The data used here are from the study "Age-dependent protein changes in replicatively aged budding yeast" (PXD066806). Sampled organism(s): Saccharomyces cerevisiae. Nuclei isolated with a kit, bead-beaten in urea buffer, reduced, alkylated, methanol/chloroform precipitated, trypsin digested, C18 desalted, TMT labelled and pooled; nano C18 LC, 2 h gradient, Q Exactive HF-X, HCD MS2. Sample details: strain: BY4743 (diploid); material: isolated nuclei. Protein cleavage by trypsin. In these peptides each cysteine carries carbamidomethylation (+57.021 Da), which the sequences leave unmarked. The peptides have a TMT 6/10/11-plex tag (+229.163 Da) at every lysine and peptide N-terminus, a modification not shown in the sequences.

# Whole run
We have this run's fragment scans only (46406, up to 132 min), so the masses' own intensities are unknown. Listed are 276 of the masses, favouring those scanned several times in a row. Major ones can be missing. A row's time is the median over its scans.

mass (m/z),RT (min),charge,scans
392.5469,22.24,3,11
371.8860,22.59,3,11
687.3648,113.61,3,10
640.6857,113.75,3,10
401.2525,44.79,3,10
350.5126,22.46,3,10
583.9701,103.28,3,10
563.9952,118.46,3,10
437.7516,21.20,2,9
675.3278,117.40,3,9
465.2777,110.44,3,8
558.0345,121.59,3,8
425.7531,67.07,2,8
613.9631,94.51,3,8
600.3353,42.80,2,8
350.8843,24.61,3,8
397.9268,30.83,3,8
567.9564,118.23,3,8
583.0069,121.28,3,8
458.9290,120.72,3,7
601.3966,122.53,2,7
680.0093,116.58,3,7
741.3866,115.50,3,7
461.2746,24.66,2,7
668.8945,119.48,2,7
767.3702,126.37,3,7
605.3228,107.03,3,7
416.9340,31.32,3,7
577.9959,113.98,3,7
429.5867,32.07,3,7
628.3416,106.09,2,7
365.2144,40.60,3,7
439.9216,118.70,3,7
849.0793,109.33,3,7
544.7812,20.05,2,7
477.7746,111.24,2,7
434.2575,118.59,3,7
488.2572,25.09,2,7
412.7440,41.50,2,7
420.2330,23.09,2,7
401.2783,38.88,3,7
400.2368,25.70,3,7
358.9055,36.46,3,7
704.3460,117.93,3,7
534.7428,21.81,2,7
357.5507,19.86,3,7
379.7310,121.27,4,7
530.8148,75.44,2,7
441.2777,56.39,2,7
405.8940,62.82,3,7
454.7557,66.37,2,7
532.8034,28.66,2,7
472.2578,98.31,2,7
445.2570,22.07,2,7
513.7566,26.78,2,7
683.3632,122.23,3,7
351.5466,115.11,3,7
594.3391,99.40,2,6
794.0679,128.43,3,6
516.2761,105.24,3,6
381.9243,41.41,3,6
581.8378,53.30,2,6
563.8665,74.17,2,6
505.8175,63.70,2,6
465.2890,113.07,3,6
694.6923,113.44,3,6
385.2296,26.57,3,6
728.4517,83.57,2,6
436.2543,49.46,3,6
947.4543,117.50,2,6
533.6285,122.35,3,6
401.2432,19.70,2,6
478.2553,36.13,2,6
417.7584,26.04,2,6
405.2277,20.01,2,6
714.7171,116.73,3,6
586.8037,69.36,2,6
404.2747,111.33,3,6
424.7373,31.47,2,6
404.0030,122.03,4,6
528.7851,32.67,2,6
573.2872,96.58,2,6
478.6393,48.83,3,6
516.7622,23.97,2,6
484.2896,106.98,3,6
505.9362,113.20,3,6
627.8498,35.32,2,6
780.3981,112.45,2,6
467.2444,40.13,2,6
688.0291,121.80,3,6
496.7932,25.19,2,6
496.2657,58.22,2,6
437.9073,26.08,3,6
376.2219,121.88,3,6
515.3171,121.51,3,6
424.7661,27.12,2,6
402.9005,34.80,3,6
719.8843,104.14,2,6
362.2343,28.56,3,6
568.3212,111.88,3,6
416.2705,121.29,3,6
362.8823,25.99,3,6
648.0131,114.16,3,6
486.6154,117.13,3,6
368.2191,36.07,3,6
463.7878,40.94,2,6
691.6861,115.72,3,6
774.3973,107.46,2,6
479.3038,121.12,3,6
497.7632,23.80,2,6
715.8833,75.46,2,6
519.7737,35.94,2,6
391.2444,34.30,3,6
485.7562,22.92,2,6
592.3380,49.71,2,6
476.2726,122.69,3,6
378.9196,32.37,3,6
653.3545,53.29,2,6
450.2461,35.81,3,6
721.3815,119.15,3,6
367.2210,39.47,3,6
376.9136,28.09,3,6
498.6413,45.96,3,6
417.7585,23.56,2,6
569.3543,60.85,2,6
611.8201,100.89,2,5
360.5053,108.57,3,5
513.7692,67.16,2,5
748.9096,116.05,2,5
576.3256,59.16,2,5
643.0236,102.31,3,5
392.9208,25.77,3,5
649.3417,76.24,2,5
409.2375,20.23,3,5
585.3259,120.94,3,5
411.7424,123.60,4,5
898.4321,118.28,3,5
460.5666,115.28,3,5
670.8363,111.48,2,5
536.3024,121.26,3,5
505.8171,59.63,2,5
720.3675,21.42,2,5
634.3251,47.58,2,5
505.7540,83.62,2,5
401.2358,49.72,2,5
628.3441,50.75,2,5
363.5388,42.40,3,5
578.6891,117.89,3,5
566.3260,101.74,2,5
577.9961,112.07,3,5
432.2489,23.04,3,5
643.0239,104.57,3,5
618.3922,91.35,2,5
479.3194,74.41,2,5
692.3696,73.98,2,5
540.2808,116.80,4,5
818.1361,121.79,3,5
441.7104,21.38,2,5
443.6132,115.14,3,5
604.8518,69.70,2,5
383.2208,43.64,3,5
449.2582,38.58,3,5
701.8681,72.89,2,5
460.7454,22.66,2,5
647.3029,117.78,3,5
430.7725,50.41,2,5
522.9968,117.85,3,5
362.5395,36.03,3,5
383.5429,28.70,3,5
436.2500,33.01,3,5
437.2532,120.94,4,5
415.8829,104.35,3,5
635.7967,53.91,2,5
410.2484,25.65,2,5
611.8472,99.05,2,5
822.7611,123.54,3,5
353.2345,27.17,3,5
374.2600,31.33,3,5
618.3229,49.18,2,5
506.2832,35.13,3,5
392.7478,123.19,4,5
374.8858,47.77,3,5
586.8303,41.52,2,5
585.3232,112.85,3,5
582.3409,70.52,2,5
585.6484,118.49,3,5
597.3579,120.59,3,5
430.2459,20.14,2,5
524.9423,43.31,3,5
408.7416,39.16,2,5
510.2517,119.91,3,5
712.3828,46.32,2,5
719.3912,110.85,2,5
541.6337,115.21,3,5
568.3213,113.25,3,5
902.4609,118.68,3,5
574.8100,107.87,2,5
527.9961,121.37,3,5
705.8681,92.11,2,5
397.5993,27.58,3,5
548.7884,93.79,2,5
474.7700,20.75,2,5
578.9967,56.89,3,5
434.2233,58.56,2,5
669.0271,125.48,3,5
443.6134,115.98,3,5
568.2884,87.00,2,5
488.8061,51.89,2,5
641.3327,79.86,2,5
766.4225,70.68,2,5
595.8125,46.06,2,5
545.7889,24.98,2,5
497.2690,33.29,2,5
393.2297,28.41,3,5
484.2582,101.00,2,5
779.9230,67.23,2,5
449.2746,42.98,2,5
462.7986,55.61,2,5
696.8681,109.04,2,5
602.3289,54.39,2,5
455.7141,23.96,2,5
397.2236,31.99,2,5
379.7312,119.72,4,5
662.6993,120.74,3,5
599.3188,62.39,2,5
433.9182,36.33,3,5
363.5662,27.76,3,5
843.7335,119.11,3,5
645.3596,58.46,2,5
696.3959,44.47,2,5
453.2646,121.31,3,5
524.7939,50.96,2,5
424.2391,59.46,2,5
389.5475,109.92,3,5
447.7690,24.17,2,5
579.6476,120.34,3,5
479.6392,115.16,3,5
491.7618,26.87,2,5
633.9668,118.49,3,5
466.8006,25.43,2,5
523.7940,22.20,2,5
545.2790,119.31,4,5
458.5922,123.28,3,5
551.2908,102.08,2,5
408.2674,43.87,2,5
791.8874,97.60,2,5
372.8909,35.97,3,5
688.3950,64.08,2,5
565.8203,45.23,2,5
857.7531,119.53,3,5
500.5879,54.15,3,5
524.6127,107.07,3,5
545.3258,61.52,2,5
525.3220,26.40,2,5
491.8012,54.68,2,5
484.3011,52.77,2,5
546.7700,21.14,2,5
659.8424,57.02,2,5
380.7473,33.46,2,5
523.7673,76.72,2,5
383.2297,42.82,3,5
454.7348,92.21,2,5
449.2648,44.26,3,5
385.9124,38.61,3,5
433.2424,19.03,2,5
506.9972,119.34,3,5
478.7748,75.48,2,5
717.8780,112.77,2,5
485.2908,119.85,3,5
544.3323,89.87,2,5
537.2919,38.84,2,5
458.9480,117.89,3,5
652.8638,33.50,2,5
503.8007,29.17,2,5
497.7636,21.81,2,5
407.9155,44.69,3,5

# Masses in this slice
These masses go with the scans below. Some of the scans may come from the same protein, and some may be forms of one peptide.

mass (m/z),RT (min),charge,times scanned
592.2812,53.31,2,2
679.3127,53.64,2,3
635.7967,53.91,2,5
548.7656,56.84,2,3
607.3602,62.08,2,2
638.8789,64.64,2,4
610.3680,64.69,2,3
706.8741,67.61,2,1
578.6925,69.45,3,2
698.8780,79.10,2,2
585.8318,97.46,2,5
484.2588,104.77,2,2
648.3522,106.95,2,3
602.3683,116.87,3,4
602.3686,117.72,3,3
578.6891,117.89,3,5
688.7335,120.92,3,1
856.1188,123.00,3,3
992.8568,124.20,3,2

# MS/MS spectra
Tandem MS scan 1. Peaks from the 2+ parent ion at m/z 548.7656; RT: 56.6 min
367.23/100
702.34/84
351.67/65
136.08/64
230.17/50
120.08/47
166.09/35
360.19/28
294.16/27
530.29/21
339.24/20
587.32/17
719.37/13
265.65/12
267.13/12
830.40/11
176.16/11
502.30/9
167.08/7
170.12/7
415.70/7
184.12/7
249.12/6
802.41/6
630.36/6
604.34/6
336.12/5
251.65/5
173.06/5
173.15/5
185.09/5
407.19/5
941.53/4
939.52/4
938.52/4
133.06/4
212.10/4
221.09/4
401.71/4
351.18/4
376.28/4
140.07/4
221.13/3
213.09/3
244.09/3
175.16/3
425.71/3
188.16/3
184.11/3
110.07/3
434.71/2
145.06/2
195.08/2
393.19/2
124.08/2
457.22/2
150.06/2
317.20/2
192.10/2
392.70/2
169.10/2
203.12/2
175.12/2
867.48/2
Fragment ions: 110.07 = H immonium, 120.08 = F immonium, 136.08 = Y immonium, 145.06 = internal GD-CO, 166.09 = y1, 173.06 = internal GD, 221.09 = internal YG, 230.17 = cleaved tag, 244.09 = internal DQ, 249.12 = y2-H2O, 267.13 = y2, 336.12 = internal YGD, 339.24 = a1, 351.67 = b4^2+, 367.23 = b1, 407.19 = b5-NH3^2+, 415.70 = b5^2+, 457.22 = b6-H2O^2+, 502.30 = a2, 530.29 = b2, 587.32 = b3, 702.34 = b4, 802.41 = a5, 830.40 = b5
Matches:
1. HYGDQTF (confident, 98%)
Protein: Plasma membrane ATPase 1 (PMA1, P05030)

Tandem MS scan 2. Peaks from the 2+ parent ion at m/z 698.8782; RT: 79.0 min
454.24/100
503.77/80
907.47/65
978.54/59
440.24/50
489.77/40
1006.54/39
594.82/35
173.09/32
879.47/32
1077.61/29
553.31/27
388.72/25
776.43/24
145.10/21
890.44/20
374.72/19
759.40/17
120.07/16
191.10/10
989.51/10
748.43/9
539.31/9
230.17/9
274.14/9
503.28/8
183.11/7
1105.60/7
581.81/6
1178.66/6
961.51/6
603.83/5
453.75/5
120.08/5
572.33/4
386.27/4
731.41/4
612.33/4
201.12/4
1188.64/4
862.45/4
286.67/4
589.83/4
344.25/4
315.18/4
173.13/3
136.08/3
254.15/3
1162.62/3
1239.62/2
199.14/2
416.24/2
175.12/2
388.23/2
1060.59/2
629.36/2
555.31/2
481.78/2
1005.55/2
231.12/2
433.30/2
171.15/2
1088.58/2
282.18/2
Fragment ions: 120.07 = y1, 120.08 = F immonium, 171.15 = internal VV-CO, 173.09 = y2-H2O, 173.13 = internal VT-CO, 183.11 = internal VT-H2O, 191.10 = y2, 199.14 = internal VV, 201.12 = internal VT, 230.17 = cleaved tag, 231.12 = internal MV, 274.14 = y3-H2O, 386.27 = b1, 388.72 = b5^2+, 454.24 = b6^2+, 503.77 = b7^2+, 553.31 = b8^2+, 555.31 = b3-NH3, 572.33 = b3, 594.82 = b9-H2O^2+, 603.83 = b9^2+, 612.33 = b4-NH3, 629.36 = b4, 748.43 = a5, 759.40 = b5-NH3, 776.43 = b5, 879.47 = a6, 890.44 = b6-NH3, 907.47 = b6, 978.54 = a7, 989.51 = b7-NH3, 1006.54 = b7, 1077.61 = a8, 1088.58 = b8-NH3, 1105.60 = b8, 1188.64 = b9-H2O
Matches:
1. RGEGFMVVTAT (confident, 99%)
Protein: Plasma membrane ATPase 1 (PMA1, P05030)

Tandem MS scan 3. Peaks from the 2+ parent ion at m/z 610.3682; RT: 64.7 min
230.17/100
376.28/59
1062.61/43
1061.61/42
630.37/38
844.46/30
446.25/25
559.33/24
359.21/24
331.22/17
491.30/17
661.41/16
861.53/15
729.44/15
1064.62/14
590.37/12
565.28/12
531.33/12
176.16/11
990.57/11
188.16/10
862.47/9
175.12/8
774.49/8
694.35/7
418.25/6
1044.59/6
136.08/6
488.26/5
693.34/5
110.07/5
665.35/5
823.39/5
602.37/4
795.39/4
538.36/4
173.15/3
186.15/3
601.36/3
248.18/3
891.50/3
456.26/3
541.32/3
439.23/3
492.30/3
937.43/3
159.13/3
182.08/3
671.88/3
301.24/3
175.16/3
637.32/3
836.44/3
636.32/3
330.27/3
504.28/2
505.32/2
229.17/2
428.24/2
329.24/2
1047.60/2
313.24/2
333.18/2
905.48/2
Fragment ions: 230.17 = cleaved tag, 331.22 = a1, 359.21 = b1, 376.28 = y1, 418.25 = a2, 428.24 = b2-H2O, 446.25 = b2, 491.30 = y2, 531.33 = a3, 541.32 = b3-H2O, 559.33 = b3, 590.37 = y3, 601.36 = p-H2O^2+, 602.37 = a4, 630.37 = b4, 661.41 = y4, 729.44 = b5, 774.49 = y5, 844.46 = b6, 861.53 = y6
Matches:
1. ESLAVDK (confident, 99%)
Protein: Plasma membrane ATPase 1 (PMA1, P05030)

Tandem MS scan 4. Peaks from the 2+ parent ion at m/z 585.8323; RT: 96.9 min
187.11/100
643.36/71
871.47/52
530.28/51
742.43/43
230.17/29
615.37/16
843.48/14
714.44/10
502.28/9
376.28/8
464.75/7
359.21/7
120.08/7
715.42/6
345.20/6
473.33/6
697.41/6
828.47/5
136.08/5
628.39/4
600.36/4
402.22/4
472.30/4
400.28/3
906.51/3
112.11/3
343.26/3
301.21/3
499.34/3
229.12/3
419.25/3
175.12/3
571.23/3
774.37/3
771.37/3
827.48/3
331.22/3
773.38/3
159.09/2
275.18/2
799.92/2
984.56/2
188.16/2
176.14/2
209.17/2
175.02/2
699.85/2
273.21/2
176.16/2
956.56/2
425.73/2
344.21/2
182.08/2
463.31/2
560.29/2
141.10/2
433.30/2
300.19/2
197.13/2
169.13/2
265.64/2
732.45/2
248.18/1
Fragment ions: 187.11 = y2, 229.12 = internal VE, 230.17 = cleaved tag, 300.19 = y3, 345.20 = b1, 402.22 = b2, 502.28 = a3, 530.28 = b3, 615.37 = a4, 643.36 = b4, 714.44 = a5, 742.43 = b5, 843.48 = a6, 871.47 = b6, 956.56 = a7, 984.56 = b7
Matches:
1. DGQLVEIPA (confident, 99%)
Protein: Plasma membrane ATPase 1 (PMA1, P05030)

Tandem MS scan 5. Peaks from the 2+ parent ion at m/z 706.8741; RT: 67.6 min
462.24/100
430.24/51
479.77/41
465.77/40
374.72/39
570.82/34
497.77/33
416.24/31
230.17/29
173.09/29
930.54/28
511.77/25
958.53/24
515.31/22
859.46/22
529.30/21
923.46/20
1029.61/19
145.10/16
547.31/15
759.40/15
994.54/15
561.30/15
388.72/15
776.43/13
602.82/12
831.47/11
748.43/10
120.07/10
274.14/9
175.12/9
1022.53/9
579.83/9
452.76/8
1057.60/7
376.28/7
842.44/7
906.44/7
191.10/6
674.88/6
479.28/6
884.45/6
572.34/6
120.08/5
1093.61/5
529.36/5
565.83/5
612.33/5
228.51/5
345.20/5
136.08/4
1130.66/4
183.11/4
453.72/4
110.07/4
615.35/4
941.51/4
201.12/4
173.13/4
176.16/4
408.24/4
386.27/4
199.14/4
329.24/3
Relative to scan 2, the neutral mass is about 15.99 Da heavier. Shared peaks include that scan's b1, b3, b5, b5^2+, y1 and y2. Moved by the same mass, divided by the ion's charge: that scan's b6 to 923.46, b6^2+ to 462.24, b7 to 1022.53, b7^2+ to 511.77, b8^2+ to 561.30.
Fragment ions: 120.07 = y1, 120.08 = F immonium, 173.09 = y2-H2O, 191.10 = y2, 230.17 = cleaved tag, 274.14 = y3-H2O, 386.27 = b1, 388.72 = b5^2+, 453.72 = b6-NH3^2+, 462.24 = b6^2+, 511.77 = b7^2+, 561.30 = b8^2+, 572.34 = b3, 602.82 = b9-H2O^2+, 612.33 = b4-NH3, 748.43 = a5, 759.40 = b5-NH3, 776.43 = b5, 859.46 = b6-CH4SO, 906.44 = b6-NH3, 923.46 = b6, 958.53 = b7-CH4SO, 994.54 = a7, 1022.53 = b7, 1057.60 = b8-CH4SO
Matches:
1. RGEGFM[+15.9949]VVTAT (confident, 99%)
Protein: Plasma membrane ATPase 1 (PMA1, P05030)

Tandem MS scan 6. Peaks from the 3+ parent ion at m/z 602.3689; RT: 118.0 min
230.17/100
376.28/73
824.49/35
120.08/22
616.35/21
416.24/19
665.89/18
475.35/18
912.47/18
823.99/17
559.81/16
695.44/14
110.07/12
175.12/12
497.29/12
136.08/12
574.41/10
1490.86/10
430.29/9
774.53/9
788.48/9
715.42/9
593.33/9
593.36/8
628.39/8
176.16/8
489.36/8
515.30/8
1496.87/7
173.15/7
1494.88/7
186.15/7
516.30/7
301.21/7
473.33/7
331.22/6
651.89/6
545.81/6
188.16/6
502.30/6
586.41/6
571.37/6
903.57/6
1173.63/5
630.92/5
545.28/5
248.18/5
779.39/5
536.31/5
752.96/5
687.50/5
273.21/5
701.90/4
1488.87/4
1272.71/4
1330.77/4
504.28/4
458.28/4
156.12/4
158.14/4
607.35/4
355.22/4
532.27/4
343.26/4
Fragment ions: 230.17 = cleaved tag, 273.21 = a1, 301.21 = b1, 376.28 = y1, 416.24 = b2, 475.35 = y2, 516.30 = b5^2+, 545.28 = b3, 559.81 = b6^2+, 574.41 = y3, 607.35 = b7-H2O^2+, 616.35 = b7^2+, 630.92 = y7^2+, 665.89 = b8^2+, 687.50 = y4, 695.44 = y8^2+, 715.42 = b9^2+, 752.96 = y9^2+, 774.53 = y5, 903.57 = y6, 1330.77 = b8
Matches:
1. ADEKESLVVK (confident, 99%)
Protein: Plasma membrane ATPase 1 (PMA1, P05030)

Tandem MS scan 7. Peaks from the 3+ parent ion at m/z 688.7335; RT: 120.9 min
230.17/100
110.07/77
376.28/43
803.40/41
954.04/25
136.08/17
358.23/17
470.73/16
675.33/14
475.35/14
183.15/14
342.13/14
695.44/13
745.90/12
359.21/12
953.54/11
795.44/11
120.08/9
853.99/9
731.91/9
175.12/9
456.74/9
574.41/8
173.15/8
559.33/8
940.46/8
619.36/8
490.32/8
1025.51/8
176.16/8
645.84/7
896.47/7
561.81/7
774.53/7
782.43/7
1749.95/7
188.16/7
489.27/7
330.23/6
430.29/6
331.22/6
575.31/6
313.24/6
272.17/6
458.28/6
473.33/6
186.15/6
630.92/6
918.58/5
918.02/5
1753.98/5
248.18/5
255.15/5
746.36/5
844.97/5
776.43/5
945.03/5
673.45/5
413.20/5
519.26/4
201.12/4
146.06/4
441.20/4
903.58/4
Relative to scan 6, the neutral mass is about 259.09 Da heavier. Shared peaks include that scan's y1, y2, y3, y5, y6, y7^2+ and y8^2+. Moved by the same mass, divided by the ion's charge: that scan's b2 to 675.33 (b4 here), b5^2+ to 645.84 (b7^2+ here), b7^2+ to 745.90 (b9^2+ here), b8^2+ to 795.44 (b10^2+ here), b9^2+ to 844.97 (b11^2+ here).
Fragment ions: 230.17 = cleaved tag, 330.23 = a1, 358.23 = b1, 376.28 = y1, 475.35 = y2, 489.27 = b2, 574.41 = y3, 630.92 = y7^2+, 645.84 = b7^2+, 675.33 = b4, 695.44 = y8^2+, 745.90 = b9^2+, 774.53 = y5, 795.44 = b10^2+, 844.97 = b11^2+, 853.99 = y11^2+, 903.58 = y6
Matches:
1. QMADEKESLVVK (confident, 99%)
Protein: Plasma membrane ATPase 1 (PMA1, P05030)

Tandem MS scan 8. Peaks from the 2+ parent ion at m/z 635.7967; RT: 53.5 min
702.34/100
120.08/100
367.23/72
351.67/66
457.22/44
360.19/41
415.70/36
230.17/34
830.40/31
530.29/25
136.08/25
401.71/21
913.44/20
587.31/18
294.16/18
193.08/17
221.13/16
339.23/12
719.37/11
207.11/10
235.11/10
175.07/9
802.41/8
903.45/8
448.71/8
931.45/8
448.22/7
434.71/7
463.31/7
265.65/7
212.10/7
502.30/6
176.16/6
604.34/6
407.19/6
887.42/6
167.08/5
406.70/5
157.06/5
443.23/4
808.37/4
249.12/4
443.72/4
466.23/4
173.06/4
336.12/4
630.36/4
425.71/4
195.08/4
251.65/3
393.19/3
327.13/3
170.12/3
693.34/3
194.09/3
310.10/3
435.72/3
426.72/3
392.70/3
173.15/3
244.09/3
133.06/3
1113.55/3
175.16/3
Relative to scan 1, this peptide measures about 174.06 Da heavier. The peaks in common include scan 1's b1, b2, b3, b4, b4^2+, b5 and b5^2+.
Fragment ions: 120.08 = F immonium, 136.08 = Y immonium, 173.06 = internal GD, 175.07 = y2-H2O, 193.08 = y2, 207.11 = internal FS-CO, 221.13 = internal TF-CO, 230.17 = cleaved tag, 235.11 = internal FS, 244.09 = internal DQ, 249.12 = internal TF, 336.12 = internal YGD, 339.23 = a1, 351.67 = b4^2+, 367.23 = b1, 406.70 = b5-H2O^2+, 407.19 = b5-NH3^2+, 415.70 = b5^2+, 457.22 = b6-H2O^2+, 466.23 = b6^2+, 502.30 = a2, 530.29 = b2, 587.31 = b3, 702.34 = b4, 802.41 = a5, 830.40 = b5, 903.45 = a6, 913.44 = b6-H2O, 931.45 = b6
Matches:
1. HYGDQTFSS (confident, 99%)
Protein: Plasma membrane ATPase 1 (PMA1, P05030)

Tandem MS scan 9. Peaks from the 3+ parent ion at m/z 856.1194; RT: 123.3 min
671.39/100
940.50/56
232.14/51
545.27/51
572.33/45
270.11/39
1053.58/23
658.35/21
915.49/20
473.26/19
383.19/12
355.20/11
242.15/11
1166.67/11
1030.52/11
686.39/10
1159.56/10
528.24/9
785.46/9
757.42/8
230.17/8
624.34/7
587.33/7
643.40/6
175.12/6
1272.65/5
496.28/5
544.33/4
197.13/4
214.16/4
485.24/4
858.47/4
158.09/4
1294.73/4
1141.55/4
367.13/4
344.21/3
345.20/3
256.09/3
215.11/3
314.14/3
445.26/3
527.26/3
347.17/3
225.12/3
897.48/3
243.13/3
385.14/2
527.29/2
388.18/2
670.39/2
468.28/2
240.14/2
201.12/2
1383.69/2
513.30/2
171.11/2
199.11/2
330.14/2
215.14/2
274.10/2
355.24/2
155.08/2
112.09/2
Fragment ions: 112.09 = R-NH3 immonium, 155.08 = internal PG, 158.09 = y1-NH3, 171.11 = internal PT-CO, 175.12 = y1, 197.13 = internal VP, 199.11 = internal PT, 201.12 = internal TV, 214.16 = internal LQ-CO, 215.11 = y2-NH3, 215.14 = internal LE-CO, 225.12 = internal LE-H2O, 230.17 = cleaved tag, 232.14 = y2, 242.15 = internal LQ, 243.13 = internal LE, 256.09 = internal DGT-H2O, 270.11 = internal PGD, 274.10 = internal DGT, 314.14 = internal PTD, 330.14 = y3-NH3, 344.21 = b1, 347.17 = y3, 355.24 = internal ILQ, 383.19 = internal PGDI, 445.26 = a2, 473.26 = b2, 496.28 = internal PGDIL, 527.26 = y5-H2O, 528.24 = y5-NH3, 544.33 = a3, 545.27 = y5, 572.33 = b3, 624.34 = internal PGDILQ, 643.40 = a4, 658.35 = y6, 671.39 = b4, 757.42 = y7, 858.47 = y8, 897.48 = y9-H2O, 915.49 = y9, 940.50 = b7, 1030.52 = y10, 1053.58 = b8, 1141.55 = y11-H2O, 1159.56 = y11, 1166.67 = b9, 1272.65 = y12, 1294.73 = b10, 1383.69 = y13-NH3
Matches:
1. NEVVPGDILQLEDGTVIPTDGR (confident, 99%)
Protein: Plasma membrane ATPase 1 (PMA1, P05030)

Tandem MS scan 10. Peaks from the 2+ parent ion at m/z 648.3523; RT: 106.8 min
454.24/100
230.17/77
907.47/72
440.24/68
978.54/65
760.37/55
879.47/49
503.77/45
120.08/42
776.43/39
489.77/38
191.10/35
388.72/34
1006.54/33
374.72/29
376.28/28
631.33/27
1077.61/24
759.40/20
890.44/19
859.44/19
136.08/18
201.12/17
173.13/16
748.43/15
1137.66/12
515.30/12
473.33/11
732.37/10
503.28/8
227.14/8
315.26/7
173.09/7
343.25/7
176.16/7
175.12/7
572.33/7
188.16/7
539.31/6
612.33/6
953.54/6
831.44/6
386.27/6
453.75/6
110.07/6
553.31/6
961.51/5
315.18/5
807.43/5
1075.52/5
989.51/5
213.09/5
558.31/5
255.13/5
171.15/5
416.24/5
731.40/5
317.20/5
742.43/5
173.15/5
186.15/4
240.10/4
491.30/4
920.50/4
Against scan 2, the neutral mass is about 101.05 Da lighter. The peaks in common include scan 2's b3, b5, b5^2+, b6, b6^2+, b7, b7^2+ and b8^2+.
Fragment ions: 120.08 = F immonium, 173.09 = y2-H2O, 191.10 = y2, 230.17 = cleaved tag, 386.27 = b1, 388.72 = b5^2+, 454.24 = b6^2+, 503.77 = b7^2+, 553.31 = b8^2+, 572.33 = b3, 612.33 = b4-NH3, 748.43 = a5, 759.40 = b5-NH3, 776.43 = b5, 879.47 = a6, 890.44 = b6-NH3, 907.47 = b6, 978.54 = a7, 989.51 = b7-NH3, 1006.54 = b7
Matches:
1. RGEGFMVVTA (confident, 99%)
Protein: Plasma membrane ATPase 1 (PMA1, P05030)

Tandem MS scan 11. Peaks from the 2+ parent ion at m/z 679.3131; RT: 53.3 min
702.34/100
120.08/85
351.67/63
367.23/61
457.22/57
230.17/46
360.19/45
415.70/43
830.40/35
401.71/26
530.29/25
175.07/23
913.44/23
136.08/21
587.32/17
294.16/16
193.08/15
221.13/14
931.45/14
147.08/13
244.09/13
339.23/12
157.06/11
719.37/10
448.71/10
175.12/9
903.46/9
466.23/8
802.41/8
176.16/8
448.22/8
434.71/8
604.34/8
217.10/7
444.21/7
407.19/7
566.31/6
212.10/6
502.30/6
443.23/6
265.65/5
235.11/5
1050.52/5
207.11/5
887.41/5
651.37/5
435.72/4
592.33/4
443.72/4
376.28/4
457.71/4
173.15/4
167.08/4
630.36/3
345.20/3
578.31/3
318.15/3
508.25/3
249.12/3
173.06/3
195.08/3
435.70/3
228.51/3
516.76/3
Compared with scan 8, this peptide measures about 87.03 Da heavier. Shared peaks include scan 8's b2, b3, b4, b5, b5^2+, b6, b6^2+ and y2.
Fragment ions: 120.08 = F immonium, 136.08 = Y immonium, 173.06 = internal GD, 175.07 = y2-H2O, 193.08 = y2, 207.11 = internal FS-CO, 217.10 = internal FS-H2O, 221.13 = internal TF-CO, 230.17 = cleaved tag, 235.11 = internal FS, 244.09 = internal DQ, 249.12 = internal TF, 339.23 = a1, 367.23 = b1, 407.19 = b5-NH3^2+, 415.70 = b5^2+, 457.22 = b6-H2O^2+, 457.71 = b6-NH3^2+, 466.23 = b6^2+, 502.30 = a2, 530.29 = b2, 587.32 = b3, 702.34 = b4, 802.41 = a5, 830.40 = b5, 903.46 = a6, 913.44 = b6-H2O, 931.45 = b6
Matches:
1. HYGDQTFSSS (confident, 99%)
Protein: Plasma membrane ATPase 1 (PMA1, P05030)

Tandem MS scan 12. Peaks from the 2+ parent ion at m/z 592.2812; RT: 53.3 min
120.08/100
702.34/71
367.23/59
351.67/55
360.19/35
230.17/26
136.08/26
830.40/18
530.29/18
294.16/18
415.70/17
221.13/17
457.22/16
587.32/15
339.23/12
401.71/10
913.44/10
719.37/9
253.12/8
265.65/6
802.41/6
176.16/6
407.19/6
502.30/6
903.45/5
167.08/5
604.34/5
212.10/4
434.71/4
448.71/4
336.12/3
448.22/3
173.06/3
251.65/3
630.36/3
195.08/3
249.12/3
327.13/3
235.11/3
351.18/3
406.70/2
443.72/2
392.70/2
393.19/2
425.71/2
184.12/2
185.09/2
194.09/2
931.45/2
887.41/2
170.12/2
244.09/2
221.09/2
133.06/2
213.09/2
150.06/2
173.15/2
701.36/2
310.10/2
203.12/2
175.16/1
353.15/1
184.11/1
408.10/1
Against scan 8, this peptide measures about 87.03 Da lighter. Shared peaks include scan 8's b1, b2, b3, b4, b4^2+, b5, b5^2+ and b6.
Fragment ions: 120.08 = F immonium, 136.08 = Y immonium, 173.06 = internal GD, 221.09 = internal YG, 221.13 = internal TF-CO, 230.17 = cleaved tag, 235.11 = y2-H2O, 244.09 = internal DQ, 249.12 = internal TF, 253.12 = y2, 336.12 = internal YGD, 339.23 = a1, 351.67 = b4^2+, 367.23 = b1, 406.70 = b5-H2O^2+, 407.19 = b5-NH3^2+, 415.70 = b5^2+, 457.22 = b6-H2O^2+, 502.30 = a2, 530.29 = b2, 587.32 = b3, 702.34 = b4, 802.41 = a5, 830.40 = b5, 903.45 = a6, 913.44 = b6-H2O, 931.45 = b6
Matches:
1. HYGDQTFS (probable, 95%)
Protein: Plasma membrane ATPase 1 (PMA1, P05030)

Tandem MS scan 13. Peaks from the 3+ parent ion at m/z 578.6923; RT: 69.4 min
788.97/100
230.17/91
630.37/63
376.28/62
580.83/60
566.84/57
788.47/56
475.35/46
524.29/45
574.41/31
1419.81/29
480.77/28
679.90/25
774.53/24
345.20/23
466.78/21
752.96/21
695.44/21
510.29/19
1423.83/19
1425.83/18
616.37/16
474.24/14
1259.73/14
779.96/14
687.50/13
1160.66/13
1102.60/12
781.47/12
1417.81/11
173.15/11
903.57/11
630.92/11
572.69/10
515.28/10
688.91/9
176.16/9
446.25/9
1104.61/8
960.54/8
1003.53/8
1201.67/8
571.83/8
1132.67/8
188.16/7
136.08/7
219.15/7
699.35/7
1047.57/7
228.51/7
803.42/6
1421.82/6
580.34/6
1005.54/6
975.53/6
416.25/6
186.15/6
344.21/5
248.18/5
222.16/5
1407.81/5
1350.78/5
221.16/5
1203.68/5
Against scan 6, the neutral mass is about 71.03 Da lighter. Shared peaks include scan 6's y1, y2, y3, y4, y5, y6, y7^2+ and y8^2+. Moved by the same mass, divided by the ion's charge: that scan's b2 to 345.20 (b1 here), b3 to 474.24 (b2 here), b5^2+ to 480.77 (b4^2+ here), b6^2+ to 524.29 (b5^2+ here), b7^2+ to 580.83 (b6^2+ here).
Fragment ions: 230.17 = cleaved tag, 345.20 = b1, 376.28 = y1, 416.25 = b3^2+, 446.25 = a2, 474.24 = b2, 475.35 = y2, 480.77 = b4^2+, 515.28 = b5-H2O^2+, 524.29 = b5^2+, 571.83 = b6-H2O^2+, 572.69 = p-H2O^3+, 574.41 = y3, 580.83 = b6^2+, 630.37 = b7^2+, 630.92 = y7^2+, 679.90 = b8^2+, 687.50 = y4, 695.44 = y8^2+, 774.53 = y5, 903.57 = y6, 960.54 = b4, 1047.57 = b5, 1132.67 = a6, 1160.66 = b6, 1259.73 = b7
Matches:
1. DEKESLVVK (confident, 99%)
Protein: Plasma membrane ATPase 1 (PMA1, P05030)

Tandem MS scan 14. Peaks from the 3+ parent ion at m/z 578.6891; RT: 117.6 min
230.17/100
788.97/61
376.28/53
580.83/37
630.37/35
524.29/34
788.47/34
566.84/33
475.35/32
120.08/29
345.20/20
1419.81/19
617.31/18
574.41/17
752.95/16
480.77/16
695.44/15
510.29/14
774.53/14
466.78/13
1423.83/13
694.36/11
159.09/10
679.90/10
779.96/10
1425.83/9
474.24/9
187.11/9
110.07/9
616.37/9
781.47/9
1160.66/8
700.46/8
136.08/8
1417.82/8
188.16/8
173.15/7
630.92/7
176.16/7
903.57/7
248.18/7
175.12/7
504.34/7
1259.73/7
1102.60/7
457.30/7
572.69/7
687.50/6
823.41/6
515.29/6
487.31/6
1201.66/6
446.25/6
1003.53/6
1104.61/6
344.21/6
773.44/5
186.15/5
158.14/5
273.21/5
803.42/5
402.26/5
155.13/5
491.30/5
The same precursor as scan 13, but 48 min later. Recurring here: scan 13's y1, y2, y3, y4, y5, y6, y7^2+ and y8^2+.
Fragment ions: 230.17 = cleaved tag, 345.20 = b1, 376.28 = y1, 446.25 = a2, 474.24 = b2, 475.35 = y2, 480.77 = b4^2+, 515.29 = b5-H2O^2+, 524.29 = b5^2+, 572.69 = p-H2O^3+, 574.41 = y3, 580.83 = b6^2+, 630.37 = b7^2+, 630.92 = y7^2+, 679.90 = b8^2+, 687.50 = y4, 695.44 = y8^2+, 774.53 = y5, 903.57 = y6, 1160.66 = b6, 1259.73 = b7
Matches:
1. DEKESLVVK (confident, 99%)
Protein: Plasma membrane ATPase 1 (PMA1, P05030)

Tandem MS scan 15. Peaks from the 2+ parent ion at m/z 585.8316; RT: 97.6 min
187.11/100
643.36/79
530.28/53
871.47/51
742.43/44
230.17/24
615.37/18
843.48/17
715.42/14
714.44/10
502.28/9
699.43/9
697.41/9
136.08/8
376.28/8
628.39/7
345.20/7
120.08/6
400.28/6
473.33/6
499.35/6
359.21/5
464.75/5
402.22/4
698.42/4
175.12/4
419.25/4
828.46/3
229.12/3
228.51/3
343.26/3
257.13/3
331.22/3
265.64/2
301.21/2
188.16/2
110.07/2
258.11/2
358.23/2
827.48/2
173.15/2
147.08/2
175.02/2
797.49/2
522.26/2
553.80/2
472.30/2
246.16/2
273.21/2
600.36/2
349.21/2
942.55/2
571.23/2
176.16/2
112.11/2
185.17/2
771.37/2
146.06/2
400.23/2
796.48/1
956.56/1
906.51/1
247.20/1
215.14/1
Same precursor as scan 4. Shared peaks include that scan's b1, b2, b3, b4, b5, b6 and y2.
Fragment ions: 187.11 = y2, 229.12 = internal VE, 230.17 = cleaved tag, 345.20 = b1, 402.22 = b2, 502.28 = a3, 530.28 = b3, 615.37 = a4, 643.36 = b4, 714.44 = a5, 742.43 = b5, 843.48 = a6, 871.47 = b6
Matches:
1. DGQLVEIPA (confident, 99%)
Protein: Plasma membrane ATPase 1 (PMA1, P05030)

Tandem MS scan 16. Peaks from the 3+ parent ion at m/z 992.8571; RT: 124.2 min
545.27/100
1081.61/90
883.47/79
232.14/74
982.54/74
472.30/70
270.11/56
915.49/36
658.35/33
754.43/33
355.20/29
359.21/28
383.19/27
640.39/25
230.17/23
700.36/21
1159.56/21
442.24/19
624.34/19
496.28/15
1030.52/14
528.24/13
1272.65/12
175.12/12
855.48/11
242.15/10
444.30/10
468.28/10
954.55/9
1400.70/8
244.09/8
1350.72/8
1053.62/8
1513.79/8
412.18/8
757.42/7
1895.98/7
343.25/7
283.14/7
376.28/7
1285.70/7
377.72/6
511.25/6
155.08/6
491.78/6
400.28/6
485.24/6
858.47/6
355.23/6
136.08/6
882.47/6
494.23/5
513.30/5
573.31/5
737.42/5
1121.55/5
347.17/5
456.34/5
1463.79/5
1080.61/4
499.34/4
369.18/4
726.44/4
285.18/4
Relative to scan 9, this peptide measures about 410.21 Da heavier. Shared peaks include scan 9's y5, y6, y7, y8, y9, y10, y11 and y12. Moved by the same mass: scan 9's b1 to 754.43 (b5 here), b2 to 883.47 (b6 here), b3 to 982.54 (b7 here), b4 to 1081.61 (b8 here), b7 to 1350.72 (b11 here).
Fragment ions: 155.08 = internal PG, 175.12 = y1, 230.17 = cleaved tag, 232.14 = y2, 242.15 = internal LQ, 244.09 = internal NE, 270.11 = internal PGD, 283.14 = internal PAN, 347.17 = y3, 355.23 = internal ILQ, 359.21 = b1, 369.18 = internal VPGD, 383.19 = internal PGDI, 412.18 = internal PANE, 444.30 = a2, 472.30 = b2, 496.28 = internal PGDIL, 511.25 = internal PANEV, 528.24 = y5-NH3, 545.27 = y5, 624.34 = internal PGDILQ, 640.39 = b4, 658.35 = y6, 726.44 = a5, 754.43 = b5, 757.42 = y7, 855.48 = a6, 858.47 = y8, 883.47 = b6, 915.49 = y9, 954.55 = a7, 982.54 = b7, 1030.52 = y10, 1053.62 = a8, 1081.61 = b8, 1159.56 = y11, 1272.65 = y12, 1350.72 = b11, 1400.70 = y13, 1463.79 = b12, 1513.79 = y14, 1895.98 = y18
Matches:
1. EIPANEVVPGDILQLEDGTVIPTDGR (confident, 99%)
Protein: Plasma membrane ATPase 1 (PMA1, P05030)

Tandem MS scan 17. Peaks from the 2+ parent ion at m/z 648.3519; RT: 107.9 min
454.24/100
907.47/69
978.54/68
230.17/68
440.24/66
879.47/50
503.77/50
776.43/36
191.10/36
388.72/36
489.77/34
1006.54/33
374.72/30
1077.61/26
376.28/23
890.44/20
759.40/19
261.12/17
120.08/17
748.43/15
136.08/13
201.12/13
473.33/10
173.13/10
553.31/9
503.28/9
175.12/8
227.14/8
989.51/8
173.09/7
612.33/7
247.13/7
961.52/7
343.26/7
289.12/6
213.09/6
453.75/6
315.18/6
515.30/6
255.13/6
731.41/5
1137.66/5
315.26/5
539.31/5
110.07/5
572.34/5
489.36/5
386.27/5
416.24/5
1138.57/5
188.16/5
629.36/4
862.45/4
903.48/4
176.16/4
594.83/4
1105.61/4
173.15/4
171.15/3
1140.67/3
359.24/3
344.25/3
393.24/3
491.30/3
The same precursor as scan 10. Shared peaks include that scan's b5, b5^2+, b6, b6^2+, b7, b7^2+, b8^2+ and y2.
Fragment ions: 120.08 = F immonium, 173.09 = y2-H2O, 173.13 = internal VT-CO, 191.10 = y2, 201.12 = internal VT, 230.17 = cleaved tag, 386.27 = b1, 388.72 = b5^2+, 454.24 = b6^2+, 503.77 = b7^2+, 553.31 = b8^2+, 572.34 = b3, 594.83 = b9-H2O^2+, 612.33 = b4-NH3, 629.36 = b4, 748.43 = a5, 759.40 = b5-NH3, 776.43 = b5, 879.47 = a6, 890.44 = b6-NH3, 907.47 = b6, 978.54 = a7, 989.51 = b7-NH3, 1006.54 = b7, 1077.61 = a8, 1105.61 = b8
Matches:
1. RGEGFMVVTA (confident, 99%)
Protein: Plasma membrane ATPase 1 (PMA1, P05030)

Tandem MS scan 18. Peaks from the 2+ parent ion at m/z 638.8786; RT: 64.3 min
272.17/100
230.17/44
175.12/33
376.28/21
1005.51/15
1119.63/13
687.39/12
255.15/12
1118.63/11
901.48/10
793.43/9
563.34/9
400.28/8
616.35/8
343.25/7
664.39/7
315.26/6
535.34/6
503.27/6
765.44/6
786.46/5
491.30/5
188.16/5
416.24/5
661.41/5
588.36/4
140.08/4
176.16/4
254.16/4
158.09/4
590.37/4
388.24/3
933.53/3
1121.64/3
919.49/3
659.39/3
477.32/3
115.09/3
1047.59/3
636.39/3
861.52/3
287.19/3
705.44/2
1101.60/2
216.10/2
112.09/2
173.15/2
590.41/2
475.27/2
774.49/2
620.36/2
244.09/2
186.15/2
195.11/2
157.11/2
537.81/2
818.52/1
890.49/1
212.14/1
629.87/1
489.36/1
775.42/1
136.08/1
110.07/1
Against scan 3, the neutral mass is about 57.02 Da heavier. Shared peaks include scan 3's y1, y2, y3, y4, y5 and y6. Shifted by that mass: that scan's b1 to 416.24 (b2 here), b2 to 503.27 (b3 here), b3 to 616.35 (b4 here), b4 to 687.39 (b5 here), b5 to 786.46 (b6 here).
Fragment ions: 230.17 = cleaved tag, 287.19 = b1, 376.28 = y1, 388.24 = a2, 416.24 = b2, 475.27 = a3, 491.30 = y2, 503.27 = b3, 588.36 = a4, 590.37 = y3, 616.35 = b4, 629.87 = p-H2O^2+, 659.39 = a5, 661.41 = y4, 687.39 = b5, 774.49 = y5, 786.46 = b6, 861.52 = y6, 901.48 = b7
Matches:
1. GESLAVDK (confident, 99%)
Protein: Plasma membrane ATPase 1 (PMA1, P05030)

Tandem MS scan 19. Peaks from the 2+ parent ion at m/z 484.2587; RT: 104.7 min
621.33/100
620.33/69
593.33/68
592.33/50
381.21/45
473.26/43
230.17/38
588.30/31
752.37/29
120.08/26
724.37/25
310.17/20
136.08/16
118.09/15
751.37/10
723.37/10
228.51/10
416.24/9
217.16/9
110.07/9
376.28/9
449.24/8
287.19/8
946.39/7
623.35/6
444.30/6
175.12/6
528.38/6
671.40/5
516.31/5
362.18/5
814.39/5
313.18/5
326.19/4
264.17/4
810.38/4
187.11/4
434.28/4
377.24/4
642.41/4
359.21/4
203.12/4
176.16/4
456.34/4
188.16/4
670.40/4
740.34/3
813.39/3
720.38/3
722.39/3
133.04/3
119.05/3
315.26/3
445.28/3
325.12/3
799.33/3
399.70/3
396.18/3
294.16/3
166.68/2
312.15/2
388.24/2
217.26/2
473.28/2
Fragment ions: 118.09 = y1, 120.08 = F immonium, 217.16 = y2, 230.17 = cleaved tag, 287.19 = b1, 388.24 = a2, 416.24 = b2, 473.26 = b3, 592.33 = a4, 620.33 = b4, 723.37 = a5, 751.37 = b5
Matches:
1. GEGFMVV (probable, 95%)
Protein: Plasma membrane ATPase 1 (PMA1, P05030)

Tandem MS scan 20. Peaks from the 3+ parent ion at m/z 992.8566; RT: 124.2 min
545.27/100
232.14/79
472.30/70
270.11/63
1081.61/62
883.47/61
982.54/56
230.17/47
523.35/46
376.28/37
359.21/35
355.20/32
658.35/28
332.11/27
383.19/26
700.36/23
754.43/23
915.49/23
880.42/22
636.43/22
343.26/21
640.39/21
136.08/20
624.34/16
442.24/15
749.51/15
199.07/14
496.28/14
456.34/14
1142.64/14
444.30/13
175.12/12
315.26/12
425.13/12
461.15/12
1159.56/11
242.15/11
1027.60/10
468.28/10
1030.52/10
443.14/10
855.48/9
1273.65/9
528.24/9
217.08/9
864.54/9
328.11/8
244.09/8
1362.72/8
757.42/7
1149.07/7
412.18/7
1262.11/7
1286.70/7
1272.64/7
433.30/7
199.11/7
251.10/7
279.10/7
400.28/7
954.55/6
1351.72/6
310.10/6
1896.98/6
Same precursor as scan 16 and at about the same time. The peaks in common include scan 16's y2, y5, y6, y7, y9, y10, y11 and y12.
Fragment ions: 175.12 = y1, 199.07 = internal TD-H2O, 199.11 = internal PT, 217.08 = internal TD, 230.17 = cleaved tag, 232.14 = y2, 242.15 = internal LQ, 244.09 = internal NE, 270.11 = internal PGD, 359.21 = b1, 383.19 = internal PGDI, 412.18 = internal PANE, 444.30 = a2, 472.30 = b2, 496.28 = internal PGDIL, 528.24 = y5-NH3, 545.27 = y5, 624.34 = internal PGDILQ, 640.39 = b4, 658.35 = y6, 754.43 = b5, 757.42 = y7, 855.48 = a6, 883.47 = b6, 915.49 = y9, 954.55 = a7, 982.54 = b7, 1030.52 = y10, 1081.61 = b8, 1159.56 = y11, 1272.64 = y12, 1273.65 = y12 iso1
Matches:
1. EIPANEVVPGDILQLEDGTVIPTDGR (confident, 99%)
Protein: Plasma membrane ATPase 1 (PMA1, P05030)

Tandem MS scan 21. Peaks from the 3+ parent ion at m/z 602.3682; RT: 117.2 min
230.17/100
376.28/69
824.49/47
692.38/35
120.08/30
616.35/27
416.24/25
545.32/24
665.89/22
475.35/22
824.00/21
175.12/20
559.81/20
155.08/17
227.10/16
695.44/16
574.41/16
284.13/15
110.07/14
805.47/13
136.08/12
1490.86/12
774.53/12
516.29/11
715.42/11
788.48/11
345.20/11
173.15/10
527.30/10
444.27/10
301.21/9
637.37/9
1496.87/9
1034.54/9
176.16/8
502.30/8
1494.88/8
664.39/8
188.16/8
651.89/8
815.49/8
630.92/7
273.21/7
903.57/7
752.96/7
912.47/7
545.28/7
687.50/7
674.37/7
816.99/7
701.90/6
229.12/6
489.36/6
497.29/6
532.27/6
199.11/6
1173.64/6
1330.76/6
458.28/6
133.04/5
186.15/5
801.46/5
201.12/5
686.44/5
Same precursor as scan 6. Recurring here: scan 6's y2, y3, y4, y5, y6, y7^2+, y8^2+ and y9^2+.
Fragment ions: 230.17 = cleaved tag, 273.21 = a1, 301.21 = b1, 376.28 = y1, 416.24 = b2, 475.35 = y2, 516.29 = b5^2+, 545.28 = b3, 559.81 = b6^2+, 574.41 = y3, 616.35 = b7^2+, 630.92 = y7^2+, 665.89 = b8^2+, 686.44 = y8-H2O^2+, 687.50 = y4, 695.44 = y8^2+, 715.42 = b9^2+, 752.96 = y9^2+, 774.53 = y5, 903.57 = y6, 1330.76 = b8
Matches:
1. ADEKESLVVK (confident, 99%)
Protein: Plasma membrane ATPase 1 (PMA1, P05030)

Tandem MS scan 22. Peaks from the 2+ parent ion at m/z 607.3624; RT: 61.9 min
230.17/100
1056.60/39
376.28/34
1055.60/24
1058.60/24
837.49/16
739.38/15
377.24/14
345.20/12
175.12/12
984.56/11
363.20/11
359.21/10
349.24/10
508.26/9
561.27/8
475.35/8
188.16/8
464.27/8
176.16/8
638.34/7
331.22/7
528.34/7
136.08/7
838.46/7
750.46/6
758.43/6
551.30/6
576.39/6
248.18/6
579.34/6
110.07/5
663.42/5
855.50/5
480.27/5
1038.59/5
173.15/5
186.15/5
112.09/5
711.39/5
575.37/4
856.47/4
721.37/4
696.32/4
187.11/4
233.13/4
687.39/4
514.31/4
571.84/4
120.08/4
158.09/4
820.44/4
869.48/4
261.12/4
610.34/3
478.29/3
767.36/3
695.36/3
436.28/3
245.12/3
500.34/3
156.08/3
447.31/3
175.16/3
Fragment ions: 120.08 = F immonium, 230.17 = cleaved tag, 349.24 = a1, 376.28 = y1, 377.24 = b1, 436.28 = a2, 464.27 = b2, 475.35 = y2, 551.30 = b3, 576.39 = y3, 610.34 = a4, 638.34 = b4, 663.42 = y4, 711.39 = a5, 721.37 = b5-H2O, 739.38 = b5, 750.46 = y5, 820.44 = b6-H2O, 837.49 = y6, 838.46 = b6
Matches:
1. FSSSTVK (confident, 99%)
Protein: Plasma membrane ATPase 1 (PMA1, P05030) (or a close relative)

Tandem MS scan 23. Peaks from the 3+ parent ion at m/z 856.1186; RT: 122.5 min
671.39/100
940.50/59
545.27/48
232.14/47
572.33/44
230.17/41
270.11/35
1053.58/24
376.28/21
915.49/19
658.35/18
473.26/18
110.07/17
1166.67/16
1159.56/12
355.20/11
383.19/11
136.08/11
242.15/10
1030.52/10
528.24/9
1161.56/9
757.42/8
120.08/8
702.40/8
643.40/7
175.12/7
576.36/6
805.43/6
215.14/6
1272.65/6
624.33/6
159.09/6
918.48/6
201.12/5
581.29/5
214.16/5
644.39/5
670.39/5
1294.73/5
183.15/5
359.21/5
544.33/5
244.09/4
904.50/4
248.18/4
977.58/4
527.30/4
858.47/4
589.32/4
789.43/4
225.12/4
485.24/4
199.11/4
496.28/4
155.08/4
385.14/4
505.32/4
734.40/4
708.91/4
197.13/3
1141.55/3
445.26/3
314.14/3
The same precursor as scan 9. The peaks in common include that scan's y5, y6, y7, y8, y9, y10, y11 and y12.
Fragment ions: 155.08 = internal PG, 175.12 = y1, 197.13 = internal VP, 199.11 = internal PT, 201.12 = internal TV, 214.16 = internal LQ-CO, 230.17 = cleaved tag, 232.14 = y2, 242.15 = internal LQ, 270.11 = internal PGD, 314.14 = internal PTD, 383.19 = internal PGDI, 445.26 = a2, 473.26 = b2, 496.28 = internal PGDIL, 528.24 = y5-NH3, 544.33 = a3, 545.27 = y5, 572.33 = b3, 624.33 = internal PGDILQ, 643.40 = a4, 658.35 = y6, 671.39 = b4, 757.42 = y7, 805.43 = y15-NH3^2+, 858.47 = y8, 915.49 = y9, 940.50 = b7, 1030.52 = y10, 1053.58 = b8, 1141.55 = y11-H2O, 1159.56 = y11, 1166.67 = b9, 1272.65 = y12, 1294.73 = b10
Matches:
1. NEVVPGDILQLEDGTVIPTDGR (confident, 99%)
Protein: Plasma membrane ATPase 1 (PMA1, P05030)

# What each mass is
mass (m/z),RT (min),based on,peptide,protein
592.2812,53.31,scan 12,HYGDQTFS,PMA1
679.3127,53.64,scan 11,HYGDQTFSSS,PMA1
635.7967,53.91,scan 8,HYGDQTFSS,PMA1
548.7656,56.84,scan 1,HYGDQTF,PMA1
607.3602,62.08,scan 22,FSSSTVK,PMA1 (or a close relative)
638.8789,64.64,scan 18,GESLAVDK,PMA1
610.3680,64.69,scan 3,ESLAVDK,PMA1
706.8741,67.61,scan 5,RGEGFM[+15.9949]VVTAT,PMA1
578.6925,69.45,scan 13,DEKESLVVK,PMA1
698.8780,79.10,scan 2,RGEGFMVVTAT,PMA1
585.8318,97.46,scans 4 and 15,DGQLVEIPA,PMA1
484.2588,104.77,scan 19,GEGFMVV,PMA1
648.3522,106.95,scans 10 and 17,RGEGFMVVTA,PMA1
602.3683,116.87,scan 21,ADEKESLVVK,PMA1
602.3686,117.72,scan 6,ADEKESLVVK,PMA1
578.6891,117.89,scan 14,DEKESLVVK,PMA1
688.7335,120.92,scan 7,QMADEKESLVVK,PMA1
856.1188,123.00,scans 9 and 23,NEVVPGDILQLEDGTVIPTDGR,PMA1
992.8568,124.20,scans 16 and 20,EIPANEVVPGDILQLEDGTVIPTDGR,PMA1

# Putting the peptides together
- Scans 1, 2, 3, 4, 5, 6, 7, 8, 9, 10, 11, 12, 13, 14, 15, 16, 17, 18, 19, 20, 21, 22 and 23: 16 peptides of Plasma membrane ATPase 1 (PMA1, P05030). These scans cover residues 104-115, 185-215 and 232-263 of its 918 residues. 1 of the peptides could also come from a close relative.